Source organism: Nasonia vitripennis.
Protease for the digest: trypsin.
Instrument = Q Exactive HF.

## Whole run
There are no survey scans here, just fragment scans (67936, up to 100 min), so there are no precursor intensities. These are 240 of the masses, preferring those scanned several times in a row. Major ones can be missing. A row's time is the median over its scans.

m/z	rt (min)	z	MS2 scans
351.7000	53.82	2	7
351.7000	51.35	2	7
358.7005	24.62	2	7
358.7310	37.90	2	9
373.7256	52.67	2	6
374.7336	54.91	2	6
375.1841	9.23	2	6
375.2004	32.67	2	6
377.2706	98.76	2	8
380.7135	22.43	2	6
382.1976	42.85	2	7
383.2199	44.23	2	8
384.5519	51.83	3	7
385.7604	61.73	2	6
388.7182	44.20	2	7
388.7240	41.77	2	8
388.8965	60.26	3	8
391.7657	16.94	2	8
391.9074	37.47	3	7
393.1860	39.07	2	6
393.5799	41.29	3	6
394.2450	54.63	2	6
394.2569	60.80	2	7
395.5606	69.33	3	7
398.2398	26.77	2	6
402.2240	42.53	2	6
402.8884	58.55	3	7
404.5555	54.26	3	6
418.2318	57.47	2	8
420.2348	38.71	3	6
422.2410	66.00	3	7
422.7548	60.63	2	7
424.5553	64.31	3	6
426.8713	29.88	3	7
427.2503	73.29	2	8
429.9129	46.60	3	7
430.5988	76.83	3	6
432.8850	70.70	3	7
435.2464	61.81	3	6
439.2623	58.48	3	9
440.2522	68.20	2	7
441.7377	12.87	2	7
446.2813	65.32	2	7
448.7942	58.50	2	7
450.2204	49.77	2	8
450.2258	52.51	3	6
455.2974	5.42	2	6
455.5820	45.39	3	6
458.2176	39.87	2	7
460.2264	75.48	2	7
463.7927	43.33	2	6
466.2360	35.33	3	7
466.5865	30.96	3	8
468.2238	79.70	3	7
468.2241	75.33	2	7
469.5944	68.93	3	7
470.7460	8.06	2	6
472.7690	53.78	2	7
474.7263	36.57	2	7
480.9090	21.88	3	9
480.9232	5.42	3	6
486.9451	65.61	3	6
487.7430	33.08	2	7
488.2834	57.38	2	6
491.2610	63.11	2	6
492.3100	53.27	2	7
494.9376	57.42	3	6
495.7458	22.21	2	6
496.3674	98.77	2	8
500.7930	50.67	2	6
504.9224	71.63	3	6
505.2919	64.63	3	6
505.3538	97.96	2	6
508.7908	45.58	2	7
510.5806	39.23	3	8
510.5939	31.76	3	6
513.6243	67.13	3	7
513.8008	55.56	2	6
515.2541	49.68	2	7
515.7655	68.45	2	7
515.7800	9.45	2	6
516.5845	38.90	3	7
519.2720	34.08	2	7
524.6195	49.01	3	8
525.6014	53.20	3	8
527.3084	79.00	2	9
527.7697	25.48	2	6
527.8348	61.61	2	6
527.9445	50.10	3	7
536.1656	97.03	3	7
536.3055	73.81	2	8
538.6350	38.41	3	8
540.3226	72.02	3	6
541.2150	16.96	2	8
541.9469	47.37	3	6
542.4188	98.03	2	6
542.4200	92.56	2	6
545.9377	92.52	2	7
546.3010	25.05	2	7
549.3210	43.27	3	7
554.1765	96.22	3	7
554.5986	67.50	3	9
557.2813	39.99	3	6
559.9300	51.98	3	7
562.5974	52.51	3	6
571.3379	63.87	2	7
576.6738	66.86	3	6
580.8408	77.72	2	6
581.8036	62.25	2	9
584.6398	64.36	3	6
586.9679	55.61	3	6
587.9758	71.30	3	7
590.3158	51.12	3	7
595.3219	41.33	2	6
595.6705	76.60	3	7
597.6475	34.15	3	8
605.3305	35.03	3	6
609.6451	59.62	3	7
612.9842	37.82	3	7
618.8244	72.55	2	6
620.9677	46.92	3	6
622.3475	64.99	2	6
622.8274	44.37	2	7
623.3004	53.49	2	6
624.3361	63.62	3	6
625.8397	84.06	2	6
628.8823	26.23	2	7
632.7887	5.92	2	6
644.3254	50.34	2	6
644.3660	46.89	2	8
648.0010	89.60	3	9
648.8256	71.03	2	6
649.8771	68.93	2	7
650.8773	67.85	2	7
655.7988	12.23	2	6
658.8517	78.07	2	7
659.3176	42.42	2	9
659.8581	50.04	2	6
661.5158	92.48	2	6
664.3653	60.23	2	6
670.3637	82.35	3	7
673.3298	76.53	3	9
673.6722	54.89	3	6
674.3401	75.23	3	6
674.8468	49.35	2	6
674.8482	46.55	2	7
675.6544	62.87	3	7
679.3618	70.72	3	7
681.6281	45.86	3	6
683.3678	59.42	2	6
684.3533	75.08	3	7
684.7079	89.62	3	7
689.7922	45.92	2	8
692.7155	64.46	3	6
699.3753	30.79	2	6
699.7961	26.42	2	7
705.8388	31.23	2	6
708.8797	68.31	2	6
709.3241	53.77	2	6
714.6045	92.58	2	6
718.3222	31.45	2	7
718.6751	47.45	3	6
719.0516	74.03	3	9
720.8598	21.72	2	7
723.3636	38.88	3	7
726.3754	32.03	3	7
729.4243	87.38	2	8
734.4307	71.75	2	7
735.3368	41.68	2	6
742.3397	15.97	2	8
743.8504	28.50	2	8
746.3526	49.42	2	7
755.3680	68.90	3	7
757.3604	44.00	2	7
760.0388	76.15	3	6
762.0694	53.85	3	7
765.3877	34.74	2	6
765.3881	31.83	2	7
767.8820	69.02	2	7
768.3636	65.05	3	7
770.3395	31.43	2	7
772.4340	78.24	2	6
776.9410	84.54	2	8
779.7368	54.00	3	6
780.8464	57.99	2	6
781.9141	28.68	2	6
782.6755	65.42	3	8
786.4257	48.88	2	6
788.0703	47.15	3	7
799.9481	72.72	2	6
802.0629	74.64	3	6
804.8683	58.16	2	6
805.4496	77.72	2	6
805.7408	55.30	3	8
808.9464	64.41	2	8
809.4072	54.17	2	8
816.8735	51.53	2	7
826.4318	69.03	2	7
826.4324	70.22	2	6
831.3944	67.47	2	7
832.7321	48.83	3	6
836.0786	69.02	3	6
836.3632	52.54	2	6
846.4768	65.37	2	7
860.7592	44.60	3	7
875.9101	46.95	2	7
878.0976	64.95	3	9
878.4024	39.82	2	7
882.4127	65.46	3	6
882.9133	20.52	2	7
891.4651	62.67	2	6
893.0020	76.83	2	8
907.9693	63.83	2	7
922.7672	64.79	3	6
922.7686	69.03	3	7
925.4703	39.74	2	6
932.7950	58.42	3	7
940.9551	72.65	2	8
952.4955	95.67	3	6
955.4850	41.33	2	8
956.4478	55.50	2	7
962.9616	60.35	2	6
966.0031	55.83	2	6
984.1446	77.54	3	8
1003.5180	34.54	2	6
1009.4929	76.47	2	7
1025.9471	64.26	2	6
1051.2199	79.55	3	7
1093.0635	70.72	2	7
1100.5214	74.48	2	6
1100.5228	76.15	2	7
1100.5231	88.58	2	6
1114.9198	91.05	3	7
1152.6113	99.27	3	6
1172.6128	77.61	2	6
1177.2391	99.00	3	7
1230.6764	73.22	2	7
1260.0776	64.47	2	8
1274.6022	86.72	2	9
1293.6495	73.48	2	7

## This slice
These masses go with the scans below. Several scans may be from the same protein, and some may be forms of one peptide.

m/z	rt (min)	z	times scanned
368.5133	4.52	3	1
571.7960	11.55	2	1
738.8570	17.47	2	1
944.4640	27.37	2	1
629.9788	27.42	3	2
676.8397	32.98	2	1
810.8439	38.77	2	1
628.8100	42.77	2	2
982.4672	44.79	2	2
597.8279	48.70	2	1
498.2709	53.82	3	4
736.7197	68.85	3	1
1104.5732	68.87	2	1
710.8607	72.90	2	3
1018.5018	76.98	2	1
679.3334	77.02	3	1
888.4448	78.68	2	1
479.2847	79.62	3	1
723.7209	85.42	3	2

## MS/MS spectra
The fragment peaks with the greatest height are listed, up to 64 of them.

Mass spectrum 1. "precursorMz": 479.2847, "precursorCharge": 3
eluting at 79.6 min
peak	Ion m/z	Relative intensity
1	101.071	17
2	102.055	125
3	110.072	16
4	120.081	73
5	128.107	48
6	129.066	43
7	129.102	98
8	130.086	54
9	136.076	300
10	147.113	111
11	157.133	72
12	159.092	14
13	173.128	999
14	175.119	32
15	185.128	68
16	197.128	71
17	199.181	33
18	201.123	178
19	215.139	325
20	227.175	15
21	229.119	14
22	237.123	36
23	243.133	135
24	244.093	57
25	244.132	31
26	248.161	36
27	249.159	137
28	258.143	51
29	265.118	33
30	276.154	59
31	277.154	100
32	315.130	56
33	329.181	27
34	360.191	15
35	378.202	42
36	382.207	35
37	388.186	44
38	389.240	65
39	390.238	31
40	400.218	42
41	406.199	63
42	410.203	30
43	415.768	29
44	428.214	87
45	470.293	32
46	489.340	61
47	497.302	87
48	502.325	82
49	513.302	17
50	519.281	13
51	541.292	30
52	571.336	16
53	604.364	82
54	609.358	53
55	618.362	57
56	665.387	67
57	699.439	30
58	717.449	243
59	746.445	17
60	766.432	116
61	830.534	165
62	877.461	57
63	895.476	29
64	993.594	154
Explained peaks:
y1 +K	147.113
y2 +T	248.161
y4 +KL	489.340
y5 +D	604.364
y6 +L	717.449
y7 +I	830.534
y7++	415.768
y8 +Y	993.594
y8++	497.302
y10++ +EI	618.362
b2 +SI	201.123
y1-H2O	129.102
y1-NH3	130.086
y6-H2O	699.439
y10-H2O++	609.358
a2	173.128
internal-LT-H2O	197.128
internal-IL-CO	199.181
internal-LT	215.139
internal-IL	227.175
internal-LD	229.119
internal-IE	243.133
internal-IY-CO	249.159
internal-IY	277.154
internal-EIY-H2O	388.186
internal-IYI	390.238
internal-EIY	406.199
internal-ILDK	470.293
internal-IEIY	519.281
immonium E	102.055
immonium Y	136.076
Possible sequences:
* SIEIYILDKLTK (confidence 0.99)
From: Uncharacterized protein (100679446, A0A7M7H2G0)
Probably mixed in: LAGADIETYLLEK, charge 3, m/z 479.26; its peaks: b2 185.128, y2 276.154, y3 389.240, b5 428.214, y4 502.325, y5 665.387, y6 766.432, y7 895.476

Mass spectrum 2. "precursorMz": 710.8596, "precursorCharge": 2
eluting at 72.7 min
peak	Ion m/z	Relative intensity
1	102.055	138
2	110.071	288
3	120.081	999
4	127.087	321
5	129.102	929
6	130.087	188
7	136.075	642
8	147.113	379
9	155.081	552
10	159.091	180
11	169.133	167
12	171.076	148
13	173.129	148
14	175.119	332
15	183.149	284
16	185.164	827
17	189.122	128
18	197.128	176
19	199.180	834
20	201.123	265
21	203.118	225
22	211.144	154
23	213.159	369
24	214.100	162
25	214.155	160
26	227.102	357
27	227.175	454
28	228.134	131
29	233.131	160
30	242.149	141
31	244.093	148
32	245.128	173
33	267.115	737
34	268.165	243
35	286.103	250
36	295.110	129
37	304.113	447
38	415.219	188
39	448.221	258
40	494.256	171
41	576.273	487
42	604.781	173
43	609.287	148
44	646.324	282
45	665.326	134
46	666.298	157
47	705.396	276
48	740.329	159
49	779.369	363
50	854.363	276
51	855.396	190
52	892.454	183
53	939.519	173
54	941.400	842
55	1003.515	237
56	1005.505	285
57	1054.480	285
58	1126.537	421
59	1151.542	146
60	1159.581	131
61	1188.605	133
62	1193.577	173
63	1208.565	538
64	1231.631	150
Explained peaks:
y1 +K	147.113
y4 +EFA	494.256
y5 +D	609.287
y6 +M	740.329
y7 +N	854.363
y8 +S	941.400
y9 +L	1054.480
y10 +P	1151.542
y10++	576.273
y11 +G	1208.565
y11++	604.781
b2 +VL	213.159
y1-H2O	129.102
y1-NH3	130.087
y2-NH3	201.123
a2	185.164
internal-LGP	268.165
immonium E	102.055
immonium F	120.081
Possible sequences:
* VLGPLSNMDEFAK (confidence 0.99)
From: Neprilysin-2 (100115299, A0A7M7H5N6)

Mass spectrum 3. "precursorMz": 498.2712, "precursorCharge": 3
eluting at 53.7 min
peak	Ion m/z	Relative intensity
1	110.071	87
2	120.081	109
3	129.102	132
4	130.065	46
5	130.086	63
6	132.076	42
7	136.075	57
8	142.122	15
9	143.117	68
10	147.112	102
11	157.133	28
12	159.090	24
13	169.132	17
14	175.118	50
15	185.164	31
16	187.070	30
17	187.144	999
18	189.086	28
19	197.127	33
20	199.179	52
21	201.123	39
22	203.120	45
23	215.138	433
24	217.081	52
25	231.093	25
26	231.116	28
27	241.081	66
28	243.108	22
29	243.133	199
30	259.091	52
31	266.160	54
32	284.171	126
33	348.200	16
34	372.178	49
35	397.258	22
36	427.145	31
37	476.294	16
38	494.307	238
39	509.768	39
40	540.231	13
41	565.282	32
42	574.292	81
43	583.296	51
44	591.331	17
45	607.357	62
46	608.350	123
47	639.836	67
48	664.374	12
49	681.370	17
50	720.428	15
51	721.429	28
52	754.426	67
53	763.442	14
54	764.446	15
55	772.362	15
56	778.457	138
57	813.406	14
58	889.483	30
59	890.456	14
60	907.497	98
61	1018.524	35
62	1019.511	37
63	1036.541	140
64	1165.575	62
Explained peaks:
y1 +K	147.112
y2 +H	284.171
y3 +L	397.258
y4 +P	494.307
y5 +N	608.350
y6 +L	721.429
y7 +G	778.457
y8 +E	907.497
y9 +E	1036.541
y10 +E	1165.575
y10++	583.296
y11++ +I	639.836
b2 +TL	215.138
y1-H2O	129.102
y1-NH3	130.086
y2-H2O	266.160
y4-H2O	476.294
y8-H2O	889.483
y9-H2O	1018.524
y9-NH3	1019.511
y9-H2O++	509.768
y10-H2O++	574.292
b2-H2O	197.127
a2	187.144
internal-EG	187.070
internal-EE-H2O	241.081
internal-IE	243.133
internal-EE	259.091
internal-PLH	348.200
internal-IEE	372.178
immonium H	110.071
Possible sequences:
* TLIEEEGLNPLHK (confidence 0.99)
From: Neprilysin-2 (100115299, A0A7M7H5N6)

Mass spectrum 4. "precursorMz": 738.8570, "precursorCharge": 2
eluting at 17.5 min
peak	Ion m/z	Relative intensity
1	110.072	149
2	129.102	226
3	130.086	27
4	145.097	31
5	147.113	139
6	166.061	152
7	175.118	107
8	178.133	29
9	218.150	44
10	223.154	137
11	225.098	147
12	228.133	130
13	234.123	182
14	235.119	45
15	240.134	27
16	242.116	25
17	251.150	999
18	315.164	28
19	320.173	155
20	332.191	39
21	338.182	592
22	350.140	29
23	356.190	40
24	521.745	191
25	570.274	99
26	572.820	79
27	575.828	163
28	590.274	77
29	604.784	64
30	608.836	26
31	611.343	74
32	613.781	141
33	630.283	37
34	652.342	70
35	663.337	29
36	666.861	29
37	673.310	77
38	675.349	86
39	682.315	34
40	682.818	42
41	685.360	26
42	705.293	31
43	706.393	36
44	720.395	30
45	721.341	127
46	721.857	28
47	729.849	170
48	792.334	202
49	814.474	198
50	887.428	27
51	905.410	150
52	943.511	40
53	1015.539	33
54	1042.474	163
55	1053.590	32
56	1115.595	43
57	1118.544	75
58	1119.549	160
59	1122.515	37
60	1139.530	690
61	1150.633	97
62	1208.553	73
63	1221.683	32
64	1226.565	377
Explained peaks:
y1 +K	147.113
y2 +A	218.150
y3 +N	332.191
y5 +EE	590.274
y6 +D	705.293
y7 +S	792.334
y8 +L	905.410
y9 +H	1042.474
y9++	521.745
y10 +P	1139.530
y10++	570.274
y11 +S	1226.565
y11++	613.781
y12++ +H	682.315
b2 +LH	251.150
b3 +S	338.182
b8	887.428
b11++ +EEN	630.283
y1-H2O	129.102
y1-NH3	130.086
y3-NH3	315.164
y10-NH3	1122.515
y11-H2O	1208.553
y11-H2O++	604.784
y12-H2O++	673.310
b3-H2O	320.173
a2	223.154
precursor-H2O++	729.849
internal-HS	225.098
internal-PH	235.119
immonium H	110.072
y12++ isotope	682.818
Possible sequences:
* LHSPHLSDEENAK (confidence 0.99)
From: 6-pyruvoyl tetrahydrobiopterin synthase (100123117, A0A7M7G785)

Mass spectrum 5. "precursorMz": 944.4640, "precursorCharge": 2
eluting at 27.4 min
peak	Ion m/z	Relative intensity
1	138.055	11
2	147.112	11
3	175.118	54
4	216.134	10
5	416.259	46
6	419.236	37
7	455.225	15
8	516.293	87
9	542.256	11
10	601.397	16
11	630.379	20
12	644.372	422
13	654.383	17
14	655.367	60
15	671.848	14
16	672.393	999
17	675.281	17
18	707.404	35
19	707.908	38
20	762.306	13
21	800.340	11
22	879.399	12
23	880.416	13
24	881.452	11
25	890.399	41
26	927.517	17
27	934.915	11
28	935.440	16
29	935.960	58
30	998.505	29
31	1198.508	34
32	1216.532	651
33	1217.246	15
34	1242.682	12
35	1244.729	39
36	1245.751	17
Explained peaks:
y1 +R	175.118
y3 +PF	419.236
y5 +PR	672.393
y8 +PND	998.505
y11++ +ESK	671.848
b6	675.281
b7 +S	762.306
b8 +K	890.399
b11 +PND	1216.532
y5-NH3	655.367
b10-H2O++	542.256
b11-H2O	1198.508
precursor-H2O++	935.440
precursor-NH3++	935.960
internal-SK	216.134
internal-KPND	455.225
Possible sequences:
* SSIEEESKPNDPRPFR (confidence 0.90)
From: Neprilysin-2 (100115299, A0A7M7H5N6)

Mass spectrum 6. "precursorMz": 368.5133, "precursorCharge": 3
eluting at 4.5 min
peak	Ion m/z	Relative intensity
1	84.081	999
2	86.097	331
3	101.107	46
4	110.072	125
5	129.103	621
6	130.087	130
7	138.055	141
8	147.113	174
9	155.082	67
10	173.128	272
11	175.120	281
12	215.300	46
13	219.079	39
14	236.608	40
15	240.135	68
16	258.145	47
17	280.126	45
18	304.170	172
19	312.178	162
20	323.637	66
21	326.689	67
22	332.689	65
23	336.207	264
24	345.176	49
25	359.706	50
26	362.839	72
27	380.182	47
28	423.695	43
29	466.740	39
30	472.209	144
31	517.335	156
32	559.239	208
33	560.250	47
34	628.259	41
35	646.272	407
Explained peaks:
y1 +R	175.120
y2 +H	312.178
y3 +C[Carbamidomethyl]	472.209
y3++	236.608
y4 +S	559.239
y4++	280.126
y5 +S	646.272
y5++	323.637
y6++ +I	380.182
y7++ +S	423.695
b2 +KE	258.145
b3 +S	345.176
y5-H2O	628.259
b2-H2O	240.135
a1	101.107
precursor-NH3+++	362.839
immonium K-NH3	84.081
immonium L/I	86.097
immonium H	110.072
Possible sequences:
* KESISSC[Carbamidomethyl]HR (confidence 0.99)
From: 6-pyruvoyl tetrahydrobiopterin synthase (100123117, A0A7M7G785)

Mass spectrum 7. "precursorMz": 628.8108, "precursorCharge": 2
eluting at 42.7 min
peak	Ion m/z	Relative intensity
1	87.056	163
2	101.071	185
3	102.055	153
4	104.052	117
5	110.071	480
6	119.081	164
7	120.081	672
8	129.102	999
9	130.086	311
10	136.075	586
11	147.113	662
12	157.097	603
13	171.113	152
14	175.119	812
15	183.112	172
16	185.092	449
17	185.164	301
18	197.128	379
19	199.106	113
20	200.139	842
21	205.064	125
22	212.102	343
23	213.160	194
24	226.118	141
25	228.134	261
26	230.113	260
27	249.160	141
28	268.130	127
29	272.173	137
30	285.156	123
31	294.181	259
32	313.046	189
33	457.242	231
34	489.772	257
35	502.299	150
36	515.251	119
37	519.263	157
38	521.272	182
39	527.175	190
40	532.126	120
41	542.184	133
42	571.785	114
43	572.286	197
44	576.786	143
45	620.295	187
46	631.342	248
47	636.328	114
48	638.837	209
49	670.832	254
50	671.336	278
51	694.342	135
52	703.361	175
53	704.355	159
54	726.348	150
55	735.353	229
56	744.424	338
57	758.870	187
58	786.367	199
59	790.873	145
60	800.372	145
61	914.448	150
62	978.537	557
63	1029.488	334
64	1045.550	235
Explained peaks:
y1 +K	147.113
y2 +F	294.181
y3 +Y	457.242
y5 +VD	671.336
y6 +D	786.367
y7 +K	914.448
y8 +D	1029.488
y8++	515.251
y9++ +L	571.785
b2 +NL	228.134
b7	800.372
y1-H2O	129.102
y1-NH3	130.086
a1	87.056
a2	200.139
precursor-NH3++	620.295
immonium F	120.081
immonium Y	136.075
Possible sequences:
* NLDKDVDYFK (confidence 0.99)
From: 6-pyruvoyl tetrahydrobiopterin synthase (100123117, A0A7M7G785)
Probably mixed in: SPTQESAGM[Oxidation]PHLEVLDR, charge 3, m/z 628.30; its peaks: y1 175.119, b2 185.092, y4 502.299, y5 631.342, y6 744.424, y8 978.537

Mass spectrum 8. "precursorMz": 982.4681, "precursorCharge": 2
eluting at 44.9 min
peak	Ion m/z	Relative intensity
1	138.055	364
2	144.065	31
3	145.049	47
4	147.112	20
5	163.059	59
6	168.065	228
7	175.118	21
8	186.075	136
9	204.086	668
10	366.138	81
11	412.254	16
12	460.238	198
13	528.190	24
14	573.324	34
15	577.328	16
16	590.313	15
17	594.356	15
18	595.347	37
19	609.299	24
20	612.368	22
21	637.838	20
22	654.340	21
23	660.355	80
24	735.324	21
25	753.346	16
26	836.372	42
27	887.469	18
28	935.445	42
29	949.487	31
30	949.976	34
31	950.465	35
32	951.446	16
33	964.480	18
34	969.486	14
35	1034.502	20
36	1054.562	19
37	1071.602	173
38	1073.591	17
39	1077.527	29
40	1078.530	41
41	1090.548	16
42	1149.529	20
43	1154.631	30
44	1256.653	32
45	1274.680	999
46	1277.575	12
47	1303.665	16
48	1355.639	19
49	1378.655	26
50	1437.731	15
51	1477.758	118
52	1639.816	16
Explained peaks:
y1 +K	147.112
y4 +PSE	460.238
y5 +L	573.324
y6 +S	660.355
y8 +NI	887.469
b4	412.254
b6 +SL	612.368
b6-H2O	594.356
b6-NH3	595.347
HexNAc fragment oxonium	138.055
HexNAc fragment oxonium	144.065
HexNAc-2H2O oxonium	168.065
HexNAc-H2O oxonium	186.075
HexNAc oxonium	204.086
HexHexNAc oxonium	366.138
Hex2HexNAc oxonium	528.190
Y1++	637.838
Y0	1071.602
Y1	1274.680
Y2	1477.758
Y3	1639.816
Possible sequences:
* LAN[Glycan:HexNAc2Hex3]ISLPSEK (confidence 0.90)
From: Neprilysin-2 (100115299, A0A7M7H5N6)

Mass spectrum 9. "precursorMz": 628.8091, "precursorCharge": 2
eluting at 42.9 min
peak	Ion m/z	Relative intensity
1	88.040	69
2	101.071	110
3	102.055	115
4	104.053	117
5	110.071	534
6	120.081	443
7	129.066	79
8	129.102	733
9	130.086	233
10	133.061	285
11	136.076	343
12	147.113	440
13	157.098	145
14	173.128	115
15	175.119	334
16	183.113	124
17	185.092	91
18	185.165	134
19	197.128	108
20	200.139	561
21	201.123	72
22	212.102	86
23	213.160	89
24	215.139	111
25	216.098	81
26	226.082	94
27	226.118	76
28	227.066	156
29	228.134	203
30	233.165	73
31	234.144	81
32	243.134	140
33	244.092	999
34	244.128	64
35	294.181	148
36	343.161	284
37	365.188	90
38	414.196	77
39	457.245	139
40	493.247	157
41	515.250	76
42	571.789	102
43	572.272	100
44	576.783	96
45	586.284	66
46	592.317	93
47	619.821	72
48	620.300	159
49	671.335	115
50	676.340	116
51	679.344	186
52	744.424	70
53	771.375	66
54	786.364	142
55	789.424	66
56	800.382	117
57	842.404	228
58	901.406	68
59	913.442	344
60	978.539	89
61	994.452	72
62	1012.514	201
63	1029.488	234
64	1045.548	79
Same precursor as scan 7 and at about the same time. Shared peaks include that scan's y1, y2, y3, y5, y6, y8, y8++ and y9++.
Explained peaks:
y1 +K	147.113
y2 +F	294.181
y3 +Y	457.245
y4 +D	572.272
y5 +V	671.335
y6 +D	786.364
y8 +DK	1029.488
y8++	515.250
y9++ +L	571.789
b2 +NL	228.134
b3 +D	343.161
b5 +KD	586.284
b7 +VD	800.382
y1-H2O	129.102
y1-NH3	130.086
a2	200.139
precursor-NH3++	620.300
immonium D	88.040
immonium F	120.081
immonium Y	136.076
Possible sequences:
* NLDKDVDYFK (confidence 0.99)
From: 6-pyruvoyl tetrahydrobiopterin synthase (100123117, A0A7M7G785)
Probably mixed in: DQVAYSVGAMSK, charge 2, m/z 628.30; its peaks: y2 234.144, b2 244.092, y3 365.188, b4 414.196, y5 493.247, y7 679.344, y8 842.404, y9 913.442, y10 1012.514

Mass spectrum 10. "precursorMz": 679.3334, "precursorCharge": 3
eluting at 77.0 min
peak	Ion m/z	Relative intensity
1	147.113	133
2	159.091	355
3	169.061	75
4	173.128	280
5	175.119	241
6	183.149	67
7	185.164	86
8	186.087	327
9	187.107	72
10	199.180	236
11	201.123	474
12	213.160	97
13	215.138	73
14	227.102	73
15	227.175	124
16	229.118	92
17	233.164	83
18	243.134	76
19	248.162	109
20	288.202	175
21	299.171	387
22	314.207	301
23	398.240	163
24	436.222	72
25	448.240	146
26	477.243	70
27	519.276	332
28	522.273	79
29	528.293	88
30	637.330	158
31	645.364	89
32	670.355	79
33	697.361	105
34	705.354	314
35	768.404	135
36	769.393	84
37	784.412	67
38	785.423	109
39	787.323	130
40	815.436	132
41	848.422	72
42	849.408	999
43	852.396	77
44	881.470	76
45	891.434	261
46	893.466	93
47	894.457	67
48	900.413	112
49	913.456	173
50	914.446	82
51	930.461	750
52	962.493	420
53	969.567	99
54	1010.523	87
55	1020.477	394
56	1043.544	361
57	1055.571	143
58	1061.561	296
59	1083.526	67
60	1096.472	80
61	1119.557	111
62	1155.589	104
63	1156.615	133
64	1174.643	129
Explained peaks:
y1 +K	147.113
y2 +T	248.162
y4 +AE	448.240
y5 +A	519.276
y6 +W	705.354
y7 +W	891.434
y8 +E	1020.477
b8-NH3	900.413
immonium W	159.091
Possible sequences:
* QFDKNGNLVEWWAAETK (confidence 0.99)
From: Neprilysin-2 (100115299, A0A7M7H5N6)

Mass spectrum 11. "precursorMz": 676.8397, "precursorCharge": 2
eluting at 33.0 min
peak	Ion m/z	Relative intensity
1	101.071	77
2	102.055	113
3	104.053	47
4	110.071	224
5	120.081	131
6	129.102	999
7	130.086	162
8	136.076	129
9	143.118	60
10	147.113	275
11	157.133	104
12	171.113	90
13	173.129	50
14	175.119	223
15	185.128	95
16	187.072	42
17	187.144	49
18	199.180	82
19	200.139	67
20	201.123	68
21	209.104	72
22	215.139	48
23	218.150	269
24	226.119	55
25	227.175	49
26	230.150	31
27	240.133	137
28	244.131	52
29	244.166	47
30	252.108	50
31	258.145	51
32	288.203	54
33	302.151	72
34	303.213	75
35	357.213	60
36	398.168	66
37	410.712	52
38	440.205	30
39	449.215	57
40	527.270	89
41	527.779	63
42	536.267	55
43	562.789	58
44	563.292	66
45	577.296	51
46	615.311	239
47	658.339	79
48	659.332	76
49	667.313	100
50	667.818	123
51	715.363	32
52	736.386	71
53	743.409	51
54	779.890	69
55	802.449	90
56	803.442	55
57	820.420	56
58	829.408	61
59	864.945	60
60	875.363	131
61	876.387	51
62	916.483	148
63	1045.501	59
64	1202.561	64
Explained peaks: no ion series assigned
Possible sequences: unassigned

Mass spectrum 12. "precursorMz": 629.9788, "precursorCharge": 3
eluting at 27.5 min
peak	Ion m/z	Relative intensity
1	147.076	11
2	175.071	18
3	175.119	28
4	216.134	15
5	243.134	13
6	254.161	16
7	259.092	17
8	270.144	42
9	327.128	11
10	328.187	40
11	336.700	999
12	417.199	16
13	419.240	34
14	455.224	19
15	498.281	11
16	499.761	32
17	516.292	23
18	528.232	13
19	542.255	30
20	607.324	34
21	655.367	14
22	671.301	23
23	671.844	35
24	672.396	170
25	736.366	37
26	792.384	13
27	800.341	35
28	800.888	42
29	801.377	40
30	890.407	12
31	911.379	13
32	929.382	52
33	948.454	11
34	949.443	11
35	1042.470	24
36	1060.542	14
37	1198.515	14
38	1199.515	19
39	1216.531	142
The same neutral mass as scan 5, in a different charge state and at about the same time. The peaks in common include scan 5's b8, b11, y1, y3, y5 and y11++.
Explained peaks:
y1 +R	175.119
y3 +PF	419.240
y5 +PR	672.396
y5++	336.700
y8++ +PND	499.761
y10++ +SK	607.324
y11++ +E	671.844
y12++ +E	736.366
y13++ +E	800.888
b2 +SS	175.071
b4 +IE	417.199
b8	890.407
b11 +PND	1216.531
y5-NH3	655.367
y5-NH3++	328.187
b3-H2O	270.144
b5-H2O	528.232
b10-H2O++	542.255
b11-H2O	1198.515
a2	147.076
internal-SK	216.134
internal-IE	243.134
internal-PR	254.161
internal-EE	259.092
internal-PND	327.128
internal-KPND	455.224
internal-PRPF	498.281
b11-H2O isotope	1199.515
Possible sequences:
* SSIEEESKPNDPRPFR (confidence 0.99)
From: Neprilysin-2 (100115299, A0A7M7H5N6)

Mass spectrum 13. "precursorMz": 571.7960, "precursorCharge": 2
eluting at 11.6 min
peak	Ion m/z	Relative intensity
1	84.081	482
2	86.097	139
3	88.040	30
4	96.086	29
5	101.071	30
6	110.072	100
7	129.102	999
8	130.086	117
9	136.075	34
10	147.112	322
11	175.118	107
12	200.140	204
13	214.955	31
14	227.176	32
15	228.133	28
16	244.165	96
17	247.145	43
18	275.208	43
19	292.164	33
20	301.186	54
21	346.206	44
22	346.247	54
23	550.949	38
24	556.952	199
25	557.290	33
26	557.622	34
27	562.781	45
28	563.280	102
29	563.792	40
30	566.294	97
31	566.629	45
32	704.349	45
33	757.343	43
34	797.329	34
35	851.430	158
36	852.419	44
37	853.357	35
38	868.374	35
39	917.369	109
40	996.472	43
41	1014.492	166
Explained peaks:
y1 +K	147.112
y2 +K	275.208
y3 +A	346.247
y6 +NED	704.349
y7 +F	851.430
y8 +Y	1014.492
b2 +KY	292.164
b7	868.374
b8 +K	996.472
y1-H2O	129.102
y1-NH3	130.086
precursor-H2O++	562.781
precursor-NH3++	563.280
immonium K-NH3	84.081
immonium D	88.040
immonium Y	136.075
Possible sequences:
* KYFNEDAKK (confidence 0.99)
From: Neprilysin-2 (100115299, A0A7M7H5N6)

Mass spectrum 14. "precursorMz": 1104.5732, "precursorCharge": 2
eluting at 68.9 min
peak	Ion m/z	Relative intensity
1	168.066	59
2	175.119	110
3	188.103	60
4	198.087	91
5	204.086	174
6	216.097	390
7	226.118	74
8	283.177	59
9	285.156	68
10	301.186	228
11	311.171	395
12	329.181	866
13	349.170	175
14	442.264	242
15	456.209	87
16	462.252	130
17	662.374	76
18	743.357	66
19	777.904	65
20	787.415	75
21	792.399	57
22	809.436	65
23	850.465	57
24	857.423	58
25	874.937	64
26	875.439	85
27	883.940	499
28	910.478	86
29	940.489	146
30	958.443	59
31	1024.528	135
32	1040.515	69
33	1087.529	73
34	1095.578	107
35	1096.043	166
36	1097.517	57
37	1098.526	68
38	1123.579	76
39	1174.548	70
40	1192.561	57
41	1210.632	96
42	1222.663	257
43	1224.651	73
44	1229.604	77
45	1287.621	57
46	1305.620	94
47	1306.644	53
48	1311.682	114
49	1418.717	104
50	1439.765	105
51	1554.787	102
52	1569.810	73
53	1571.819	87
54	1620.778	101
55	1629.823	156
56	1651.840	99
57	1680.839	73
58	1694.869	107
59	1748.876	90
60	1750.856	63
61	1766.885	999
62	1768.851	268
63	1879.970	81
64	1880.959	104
Explained peaks:
y3 +SDK	349.170
y4 +I	462.252
y6 +SI	662.374
y7 +F	809.436
y8 +T	910.478
y9 +N	1024.528
y10 +V	1123.579
y11 +S	1210.632
y12 +T	1311.682
y13 +K	1439.765
y14 +D	1554.787
y14++	777.904
y16 +PD	1766.885
y16++	883.940
y17 +I	1879.970
y17++	940.489
b2 +NT	216.097
b3 +I	329.181
b4 +I	442.264
y7-NH3	792.399
y15-H2O	1651.840
y16-H2O	1748.876
y16-H2O++	874.937
y16-NH3++	875.439
b2-H2O	198.087
b3-H2O	311.171
a2	188.103
a3	301.186
precursor-H2O++	1095.578
precursor-NH3++	1096.043
internal-PDDK	456.209
y17 isotope	1880.959
Possible sequences:
* NTIIPDDKTSVNTFSIISDK (confidence 0.99)
From: Neprilysin-2 (100115299, A0A7M7H5N6)

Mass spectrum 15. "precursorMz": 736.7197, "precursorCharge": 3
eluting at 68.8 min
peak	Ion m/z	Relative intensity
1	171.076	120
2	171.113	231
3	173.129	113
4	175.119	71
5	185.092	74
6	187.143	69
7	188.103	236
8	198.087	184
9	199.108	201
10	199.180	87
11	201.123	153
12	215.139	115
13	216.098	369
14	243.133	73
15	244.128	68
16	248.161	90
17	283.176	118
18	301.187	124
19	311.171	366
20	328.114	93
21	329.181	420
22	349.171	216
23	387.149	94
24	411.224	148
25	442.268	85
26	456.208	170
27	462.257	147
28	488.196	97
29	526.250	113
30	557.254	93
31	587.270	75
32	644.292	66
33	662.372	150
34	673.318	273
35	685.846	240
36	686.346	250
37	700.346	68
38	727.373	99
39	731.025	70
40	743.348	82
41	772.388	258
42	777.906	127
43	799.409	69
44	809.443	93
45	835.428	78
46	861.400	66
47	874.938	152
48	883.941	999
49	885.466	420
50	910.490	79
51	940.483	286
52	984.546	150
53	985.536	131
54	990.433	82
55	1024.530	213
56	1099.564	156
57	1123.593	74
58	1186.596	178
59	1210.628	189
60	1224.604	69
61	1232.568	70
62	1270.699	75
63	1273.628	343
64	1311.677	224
Same neutral mass as scan 14, at another charge and at about the same time. Recurring here: that scan's y8, y9, y10, y11, y12, y14++, y16++ and y17++.
Explained peaks:
y3 +SDK	349.171
y4 +I	462.257
y6 +SI	662.372
y7 +F	809.443
y8 +T	910.490
y9 +N	1024.530
y10 +V	1123.593
y11 +S	1210.628
y12 +T	1311.677
y14++ +DK	777.906
y15++ +D	835.428
y16++ +P	883.941
y17++ +I	940.483
b2 +NT	216.098
b3 +I	329.181
b4 +I	442.268
b13++	700.346
y2-H2O	244.128
y16-H2O++	874.938
b2-H2O	198.087
b3-H2O	311.171
a2	188.103
a3	301.187
internal-SI-CO	173.129
internal-TI-CO	187.143
internal-SI	201.123
internal-TI	215.139
internal-PDD	328.114
internal-PDDK	456.208
internal-PDDKT	557.254
internal-PDDKTS	644.292
Possible sequences:
* NTIIPDDKTSVNTFSIISDK (confidence 0.99)
From: Neprilysin-2 (100115299, A0A7M7H5N6)

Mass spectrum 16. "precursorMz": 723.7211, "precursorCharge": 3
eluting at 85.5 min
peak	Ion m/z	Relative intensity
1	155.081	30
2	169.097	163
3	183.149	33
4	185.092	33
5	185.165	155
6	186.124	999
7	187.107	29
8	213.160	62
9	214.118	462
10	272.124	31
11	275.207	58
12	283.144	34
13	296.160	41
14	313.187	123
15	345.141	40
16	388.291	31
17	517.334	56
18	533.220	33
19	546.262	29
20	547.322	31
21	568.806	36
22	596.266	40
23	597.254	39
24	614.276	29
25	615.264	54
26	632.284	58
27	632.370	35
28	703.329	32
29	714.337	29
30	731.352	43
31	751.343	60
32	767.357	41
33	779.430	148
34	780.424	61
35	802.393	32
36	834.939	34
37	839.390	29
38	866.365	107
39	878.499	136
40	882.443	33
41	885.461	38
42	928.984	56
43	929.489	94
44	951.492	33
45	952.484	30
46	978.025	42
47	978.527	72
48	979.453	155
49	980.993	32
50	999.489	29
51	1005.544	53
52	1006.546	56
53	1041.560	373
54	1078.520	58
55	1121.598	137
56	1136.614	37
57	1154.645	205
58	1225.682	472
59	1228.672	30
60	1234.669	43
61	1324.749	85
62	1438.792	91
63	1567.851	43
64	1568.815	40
Explained peaks:
y2 +KK	275.207
y3 +I	388.291
y4 +E	517.334
y6 +FD	779.430
y7 +V	878.499
y8 +Y	1041.560
y9 +I	1154.645
y10 +A	1225.682
y11 +V	1324.749
y12 +N	1438.792
y14++ +TE	834.939
y15++ +T	885.461
y16++ +S	928.984
y17++ +V	978.527
b2 +NV	214.118
b3 +V	313.187
b7	731.352
b3-NH3	296.160
a2	186.124
internal-VS-H2O	169.097
internal-VS	187.107
internal-TEN	345.141
y16++ isotope	929.489
Possible sequences:
* NVVSTTENVAIYVFDEIKK (confidence 0.99)
From: 6-pyruvoyl tetrahydrobiopterin synthase (100123117, A0A7M7G785)

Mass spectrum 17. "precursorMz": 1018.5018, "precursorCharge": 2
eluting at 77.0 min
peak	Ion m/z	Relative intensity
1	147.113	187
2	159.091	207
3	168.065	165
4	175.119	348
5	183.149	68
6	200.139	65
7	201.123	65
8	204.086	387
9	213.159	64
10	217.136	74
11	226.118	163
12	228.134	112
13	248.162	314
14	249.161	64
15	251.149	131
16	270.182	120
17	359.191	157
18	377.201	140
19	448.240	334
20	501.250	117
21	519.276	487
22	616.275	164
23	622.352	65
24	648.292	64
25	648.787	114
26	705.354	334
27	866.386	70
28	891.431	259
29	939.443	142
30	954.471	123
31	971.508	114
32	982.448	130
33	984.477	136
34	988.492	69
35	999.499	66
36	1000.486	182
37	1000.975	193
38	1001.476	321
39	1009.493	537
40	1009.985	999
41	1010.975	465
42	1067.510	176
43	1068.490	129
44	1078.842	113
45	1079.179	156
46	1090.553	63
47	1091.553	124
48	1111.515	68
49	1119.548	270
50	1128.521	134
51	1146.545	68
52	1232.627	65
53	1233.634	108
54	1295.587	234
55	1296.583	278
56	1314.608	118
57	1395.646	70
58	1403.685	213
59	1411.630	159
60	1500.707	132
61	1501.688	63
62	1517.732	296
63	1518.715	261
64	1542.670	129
Same neutral mass as scan 10, in a different charge state and at about the same time. Recurring here: that scan's y1, y2, y4, y5, y6 and y7.
Explained peaks:
y1 +K	147.113
y2 +T	248.162
y3 +E	377.201
y4 +A	448.240
y5 +A	519.276
y6 +W	705.354
y7 +W	891.431
y9 +VE	1119.548
y10 +L	1232.627
y12 +GN	1403.685
y16++	954.471
b12	1517.732
y3-H2O	359.191
b4-H2O	501.250
b5-NH3	616.275
b9-NH3	999.499
b10-NH3	1128.521
b11-NH3	1314.608
b12-NH3	1500.707
precursor-H2O++	1009.493
precursor-NH3++	1009.985
internal-NL-CO	200.139
internal-LV	213.159
internal-NL	228.134
immonium W	159.091
Possible sequences:
* QFDKNGNLVEWWAAETK (confidence 0.99)
From: Neprilysin-2 (100115299, A0A7M7H5N6)

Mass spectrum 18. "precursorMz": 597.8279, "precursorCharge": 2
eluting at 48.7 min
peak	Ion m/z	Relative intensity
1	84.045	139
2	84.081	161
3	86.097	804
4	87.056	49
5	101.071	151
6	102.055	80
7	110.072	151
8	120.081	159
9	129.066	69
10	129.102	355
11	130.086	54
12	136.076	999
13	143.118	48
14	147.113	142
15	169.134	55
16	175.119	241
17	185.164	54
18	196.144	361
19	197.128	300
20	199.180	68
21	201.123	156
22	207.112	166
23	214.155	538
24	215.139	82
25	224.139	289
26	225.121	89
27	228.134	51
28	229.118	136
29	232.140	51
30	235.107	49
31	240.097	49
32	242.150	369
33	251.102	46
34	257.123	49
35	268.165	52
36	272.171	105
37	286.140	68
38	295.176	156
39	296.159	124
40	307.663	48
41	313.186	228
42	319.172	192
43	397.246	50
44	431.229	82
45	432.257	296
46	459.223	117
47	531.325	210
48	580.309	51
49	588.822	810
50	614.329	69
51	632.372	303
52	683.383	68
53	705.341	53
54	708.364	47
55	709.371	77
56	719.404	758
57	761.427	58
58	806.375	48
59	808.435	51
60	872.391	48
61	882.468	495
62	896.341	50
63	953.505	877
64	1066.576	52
Explained peaks:
y1 +R	175.119
y2 +G	232.140
y3 +S	319.172
y4 +I	432.257
y5 +V	531.325
y6 +T	632.372
y7 +S	719.404
y8 +Y	882.468
y9 +A	953.505
b2 +QL	242.150
b3 +A	313.186
b2-H2O	224.139
b2-NH3	225.121
b3-H2O	295.176
b3-NH3	296.159
b4-NH3	459.223
a1	101.071
a2	214.155
precursor-H2O++	588.822
internal-TV	201.123
internal-AY-CO	207.112
internal-AY	235.107
internal-YS	251.102
immonium Q-NH3	84.045
immonium L/I	86.097
immonium Y	136.076
Possible sequences:
* QLAYSTVISGR (confidence 0.99)
From: Neprilysin-2 (100115299, A0A7M7H5N6)

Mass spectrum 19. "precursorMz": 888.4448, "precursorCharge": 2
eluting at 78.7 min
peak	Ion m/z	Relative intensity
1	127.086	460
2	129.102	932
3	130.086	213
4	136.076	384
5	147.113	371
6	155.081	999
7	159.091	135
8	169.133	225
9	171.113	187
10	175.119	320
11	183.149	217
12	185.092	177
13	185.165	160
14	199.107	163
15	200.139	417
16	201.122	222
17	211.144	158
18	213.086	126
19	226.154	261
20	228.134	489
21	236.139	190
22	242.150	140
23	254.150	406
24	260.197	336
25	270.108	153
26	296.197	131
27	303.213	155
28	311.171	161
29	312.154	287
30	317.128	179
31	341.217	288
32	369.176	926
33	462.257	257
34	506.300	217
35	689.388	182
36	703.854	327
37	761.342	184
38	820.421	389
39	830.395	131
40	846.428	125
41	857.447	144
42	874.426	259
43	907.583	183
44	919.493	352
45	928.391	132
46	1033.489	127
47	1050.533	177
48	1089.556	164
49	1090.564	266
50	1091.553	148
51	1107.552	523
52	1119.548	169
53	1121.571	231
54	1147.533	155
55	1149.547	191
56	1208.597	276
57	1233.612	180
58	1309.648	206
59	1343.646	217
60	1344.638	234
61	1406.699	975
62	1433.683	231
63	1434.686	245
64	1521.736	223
Explained peaks:
y1 +K	147.113
y2 +L	260.197
y4 +SD	462.257
y6 +NI	689.388
y7 +M	820.421
y8 +V	919.493
y9 +M	1050.533
y10 +G	1107.552
y11 +T	1208.597
y12 +T	1309.648
y13 +P	1406.699
y13++	703.854
y14 +D	1521.736
b2 +GP	155.081
b3 +V	254.150
b4 +D	369.176
y1-H2O	129.102
y1-NH3	130.086
b3-H2O	236.139
a2	127.086
a3	226.154
internal-PT-CO	171.113
internal-DP-CO	185.092
internal-PT	199.107
internal-NI-CO	200.139
internal-IS	201.122
internal-DP	213.086
internal-NI	228.134
internal-PVD	312.154
Possible sequences:
* GPVDPTTGMVMNISDLK with an M+1 precursor (confidence 0.99)
From: 6-pyruvoyl tetrahydrobiopterin synthase (100123117, A0A7M7G785)

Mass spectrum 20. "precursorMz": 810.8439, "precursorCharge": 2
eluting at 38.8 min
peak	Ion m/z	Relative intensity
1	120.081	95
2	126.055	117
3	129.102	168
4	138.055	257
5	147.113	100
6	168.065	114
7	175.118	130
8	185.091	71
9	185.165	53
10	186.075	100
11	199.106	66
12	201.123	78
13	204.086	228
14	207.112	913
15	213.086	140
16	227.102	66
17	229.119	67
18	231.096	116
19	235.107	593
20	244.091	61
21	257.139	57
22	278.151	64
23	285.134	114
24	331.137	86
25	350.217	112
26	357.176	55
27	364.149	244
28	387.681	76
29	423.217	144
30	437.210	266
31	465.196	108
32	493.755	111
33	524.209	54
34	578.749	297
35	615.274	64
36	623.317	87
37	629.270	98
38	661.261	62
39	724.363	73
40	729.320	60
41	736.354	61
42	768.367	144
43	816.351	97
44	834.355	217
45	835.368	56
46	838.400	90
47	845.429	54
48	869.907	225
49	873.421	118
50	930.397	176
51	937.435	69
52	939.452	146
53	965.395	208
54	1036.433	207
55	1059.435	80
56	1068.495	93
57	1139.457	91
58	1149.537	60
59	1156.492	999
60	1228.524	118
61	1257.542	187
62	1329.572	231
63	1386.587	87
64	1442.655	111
Explained peaks:
y1 +K	147.113
y2 +M	278.151
y5 +SSY	615.274
y6 +N	729.320
y7 +S	816.351
y8 +N	930.397
y9 +E	1059.435
y10 +P	1156.492
y10++	578.749
y11 +T	1257.542
y11++	629.270
y12 +E	1386.587
b2 +SF	235.107
b3 +E	364.149
b4 +T	465.196
y1-H2O	129.102
y10-NH3	1139.457
a2	207.112
internal-TP	199.106
internal-ET-H2O	213.086
internal-PE	227.102
internal-ET	231.096
internal-EN	244.091
immonium F	120.081
Possible sequences:
* SFETPENSNSSYMK (confidence 0.99)
From: Uncharacterized protein (100679446, A0A7M7H2G0)

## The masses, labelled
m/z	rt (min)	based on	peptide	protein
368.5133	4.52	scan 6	KESISSC[Carbamidomethyl]HR	6-pyruvoyl tetrahydrobiopterin synthase (A0A7M7G785)
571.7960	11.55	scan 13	KYFNEDAKK	Neprilysin-2 (A0A7M7H5N6)
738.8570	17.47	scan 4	LHSPHLSDEENAK	6-pyruvoyl tetrahydrobiopterin synthase (A0A7M7G785)
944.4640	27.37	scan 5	SSIEEESKPNDPRPFR	Neprilysin-2 (A0A7M7H5N6)
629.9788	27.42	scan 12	SSIEEESKPNDPRPFR	Neprilysin-2 (A0A7M7H5N6)
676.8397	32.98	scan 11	unassigned	-
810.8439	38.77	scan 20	SFETPENSNSSYMK	Uncharacterized protein (A0A7M7H2G0)
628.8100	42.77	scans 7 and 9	NLDKDVDYFK	6-pyruvoyl tetrahydrobiopterin synthase (A0A7M7G785)
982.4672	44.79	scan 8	LAN[Glycan:HexNAc2Hex3]ISLPSEK	Neprilysin-2 (A0A7M7H5N6)
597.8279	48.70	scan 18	QLAYSTVISGR	Neprilysin-2 (A0A7M7H5N6)
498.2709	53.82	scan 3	TLIEEEGLNPLHK	Neprilysin-2 (A0A7M7H5N6)
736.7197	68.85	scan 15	NTIIPDDKTSVNTFSIISDK	Neprilysin-2 (A0A7M7H5N6)
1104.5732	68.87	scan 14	NTIIPDDKTSVNTFSIISDK	Neprilysin-2 (A0A7M7H5N6)
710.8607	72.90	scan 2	VLGPLSNMDEFAK	Neprilysin-2 (A0A7M7H5N6)
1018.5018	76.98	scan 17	QFDKNGNLVEWWAAETK	Neprilysin-2 (A0A7M7H5N6)
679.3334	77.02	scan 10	QFDKNGNLVEWWAAETK	Neprilysin-2 (A0A7M7H5N6)
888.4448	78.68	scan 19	GPVDPTTGMVMNISDLK with an M+1 precursor	6-pyruvoyl tetrahydrobiopterin synthase (A0A7M7G785)
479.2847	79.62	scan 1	SIEIYILDKLTK	Uncharacterized protein (A0A7M7H2G0)
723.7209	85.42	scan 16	NVVSTTENVAIYVFDEIKK	6-pyruvoyl tetrahydrobiopterin synthase (A0A7M7G785)

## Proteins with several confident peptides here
- Scans 1 and 20: 2 peptides of Uncharacterized protein (100679446, A0A7M7H2G0). These scans cover residues 183-194 and 338-351 of its 477 residues.
- Scans 2, 3, 5, 8, 10, 12, 13, 14, 15, 17 and 18: 8 peptides of Neprilysin-2 (100115299, A0A7M7H5N6). These scans cover residues 189-208, 215-230, 243-255, 370-379, 471-481, 510-518, 677-693 and 799-811 of its 830 residues.
- Scans 4, 6, 7, 9, 16 and 19: 5 peptides of 6-pyruvoyl tetrahydrobiopterin synthase (100123117, A0A7M7G785). These scans cover residues 11-32, 55-71 and 86-114 of its 142 residues.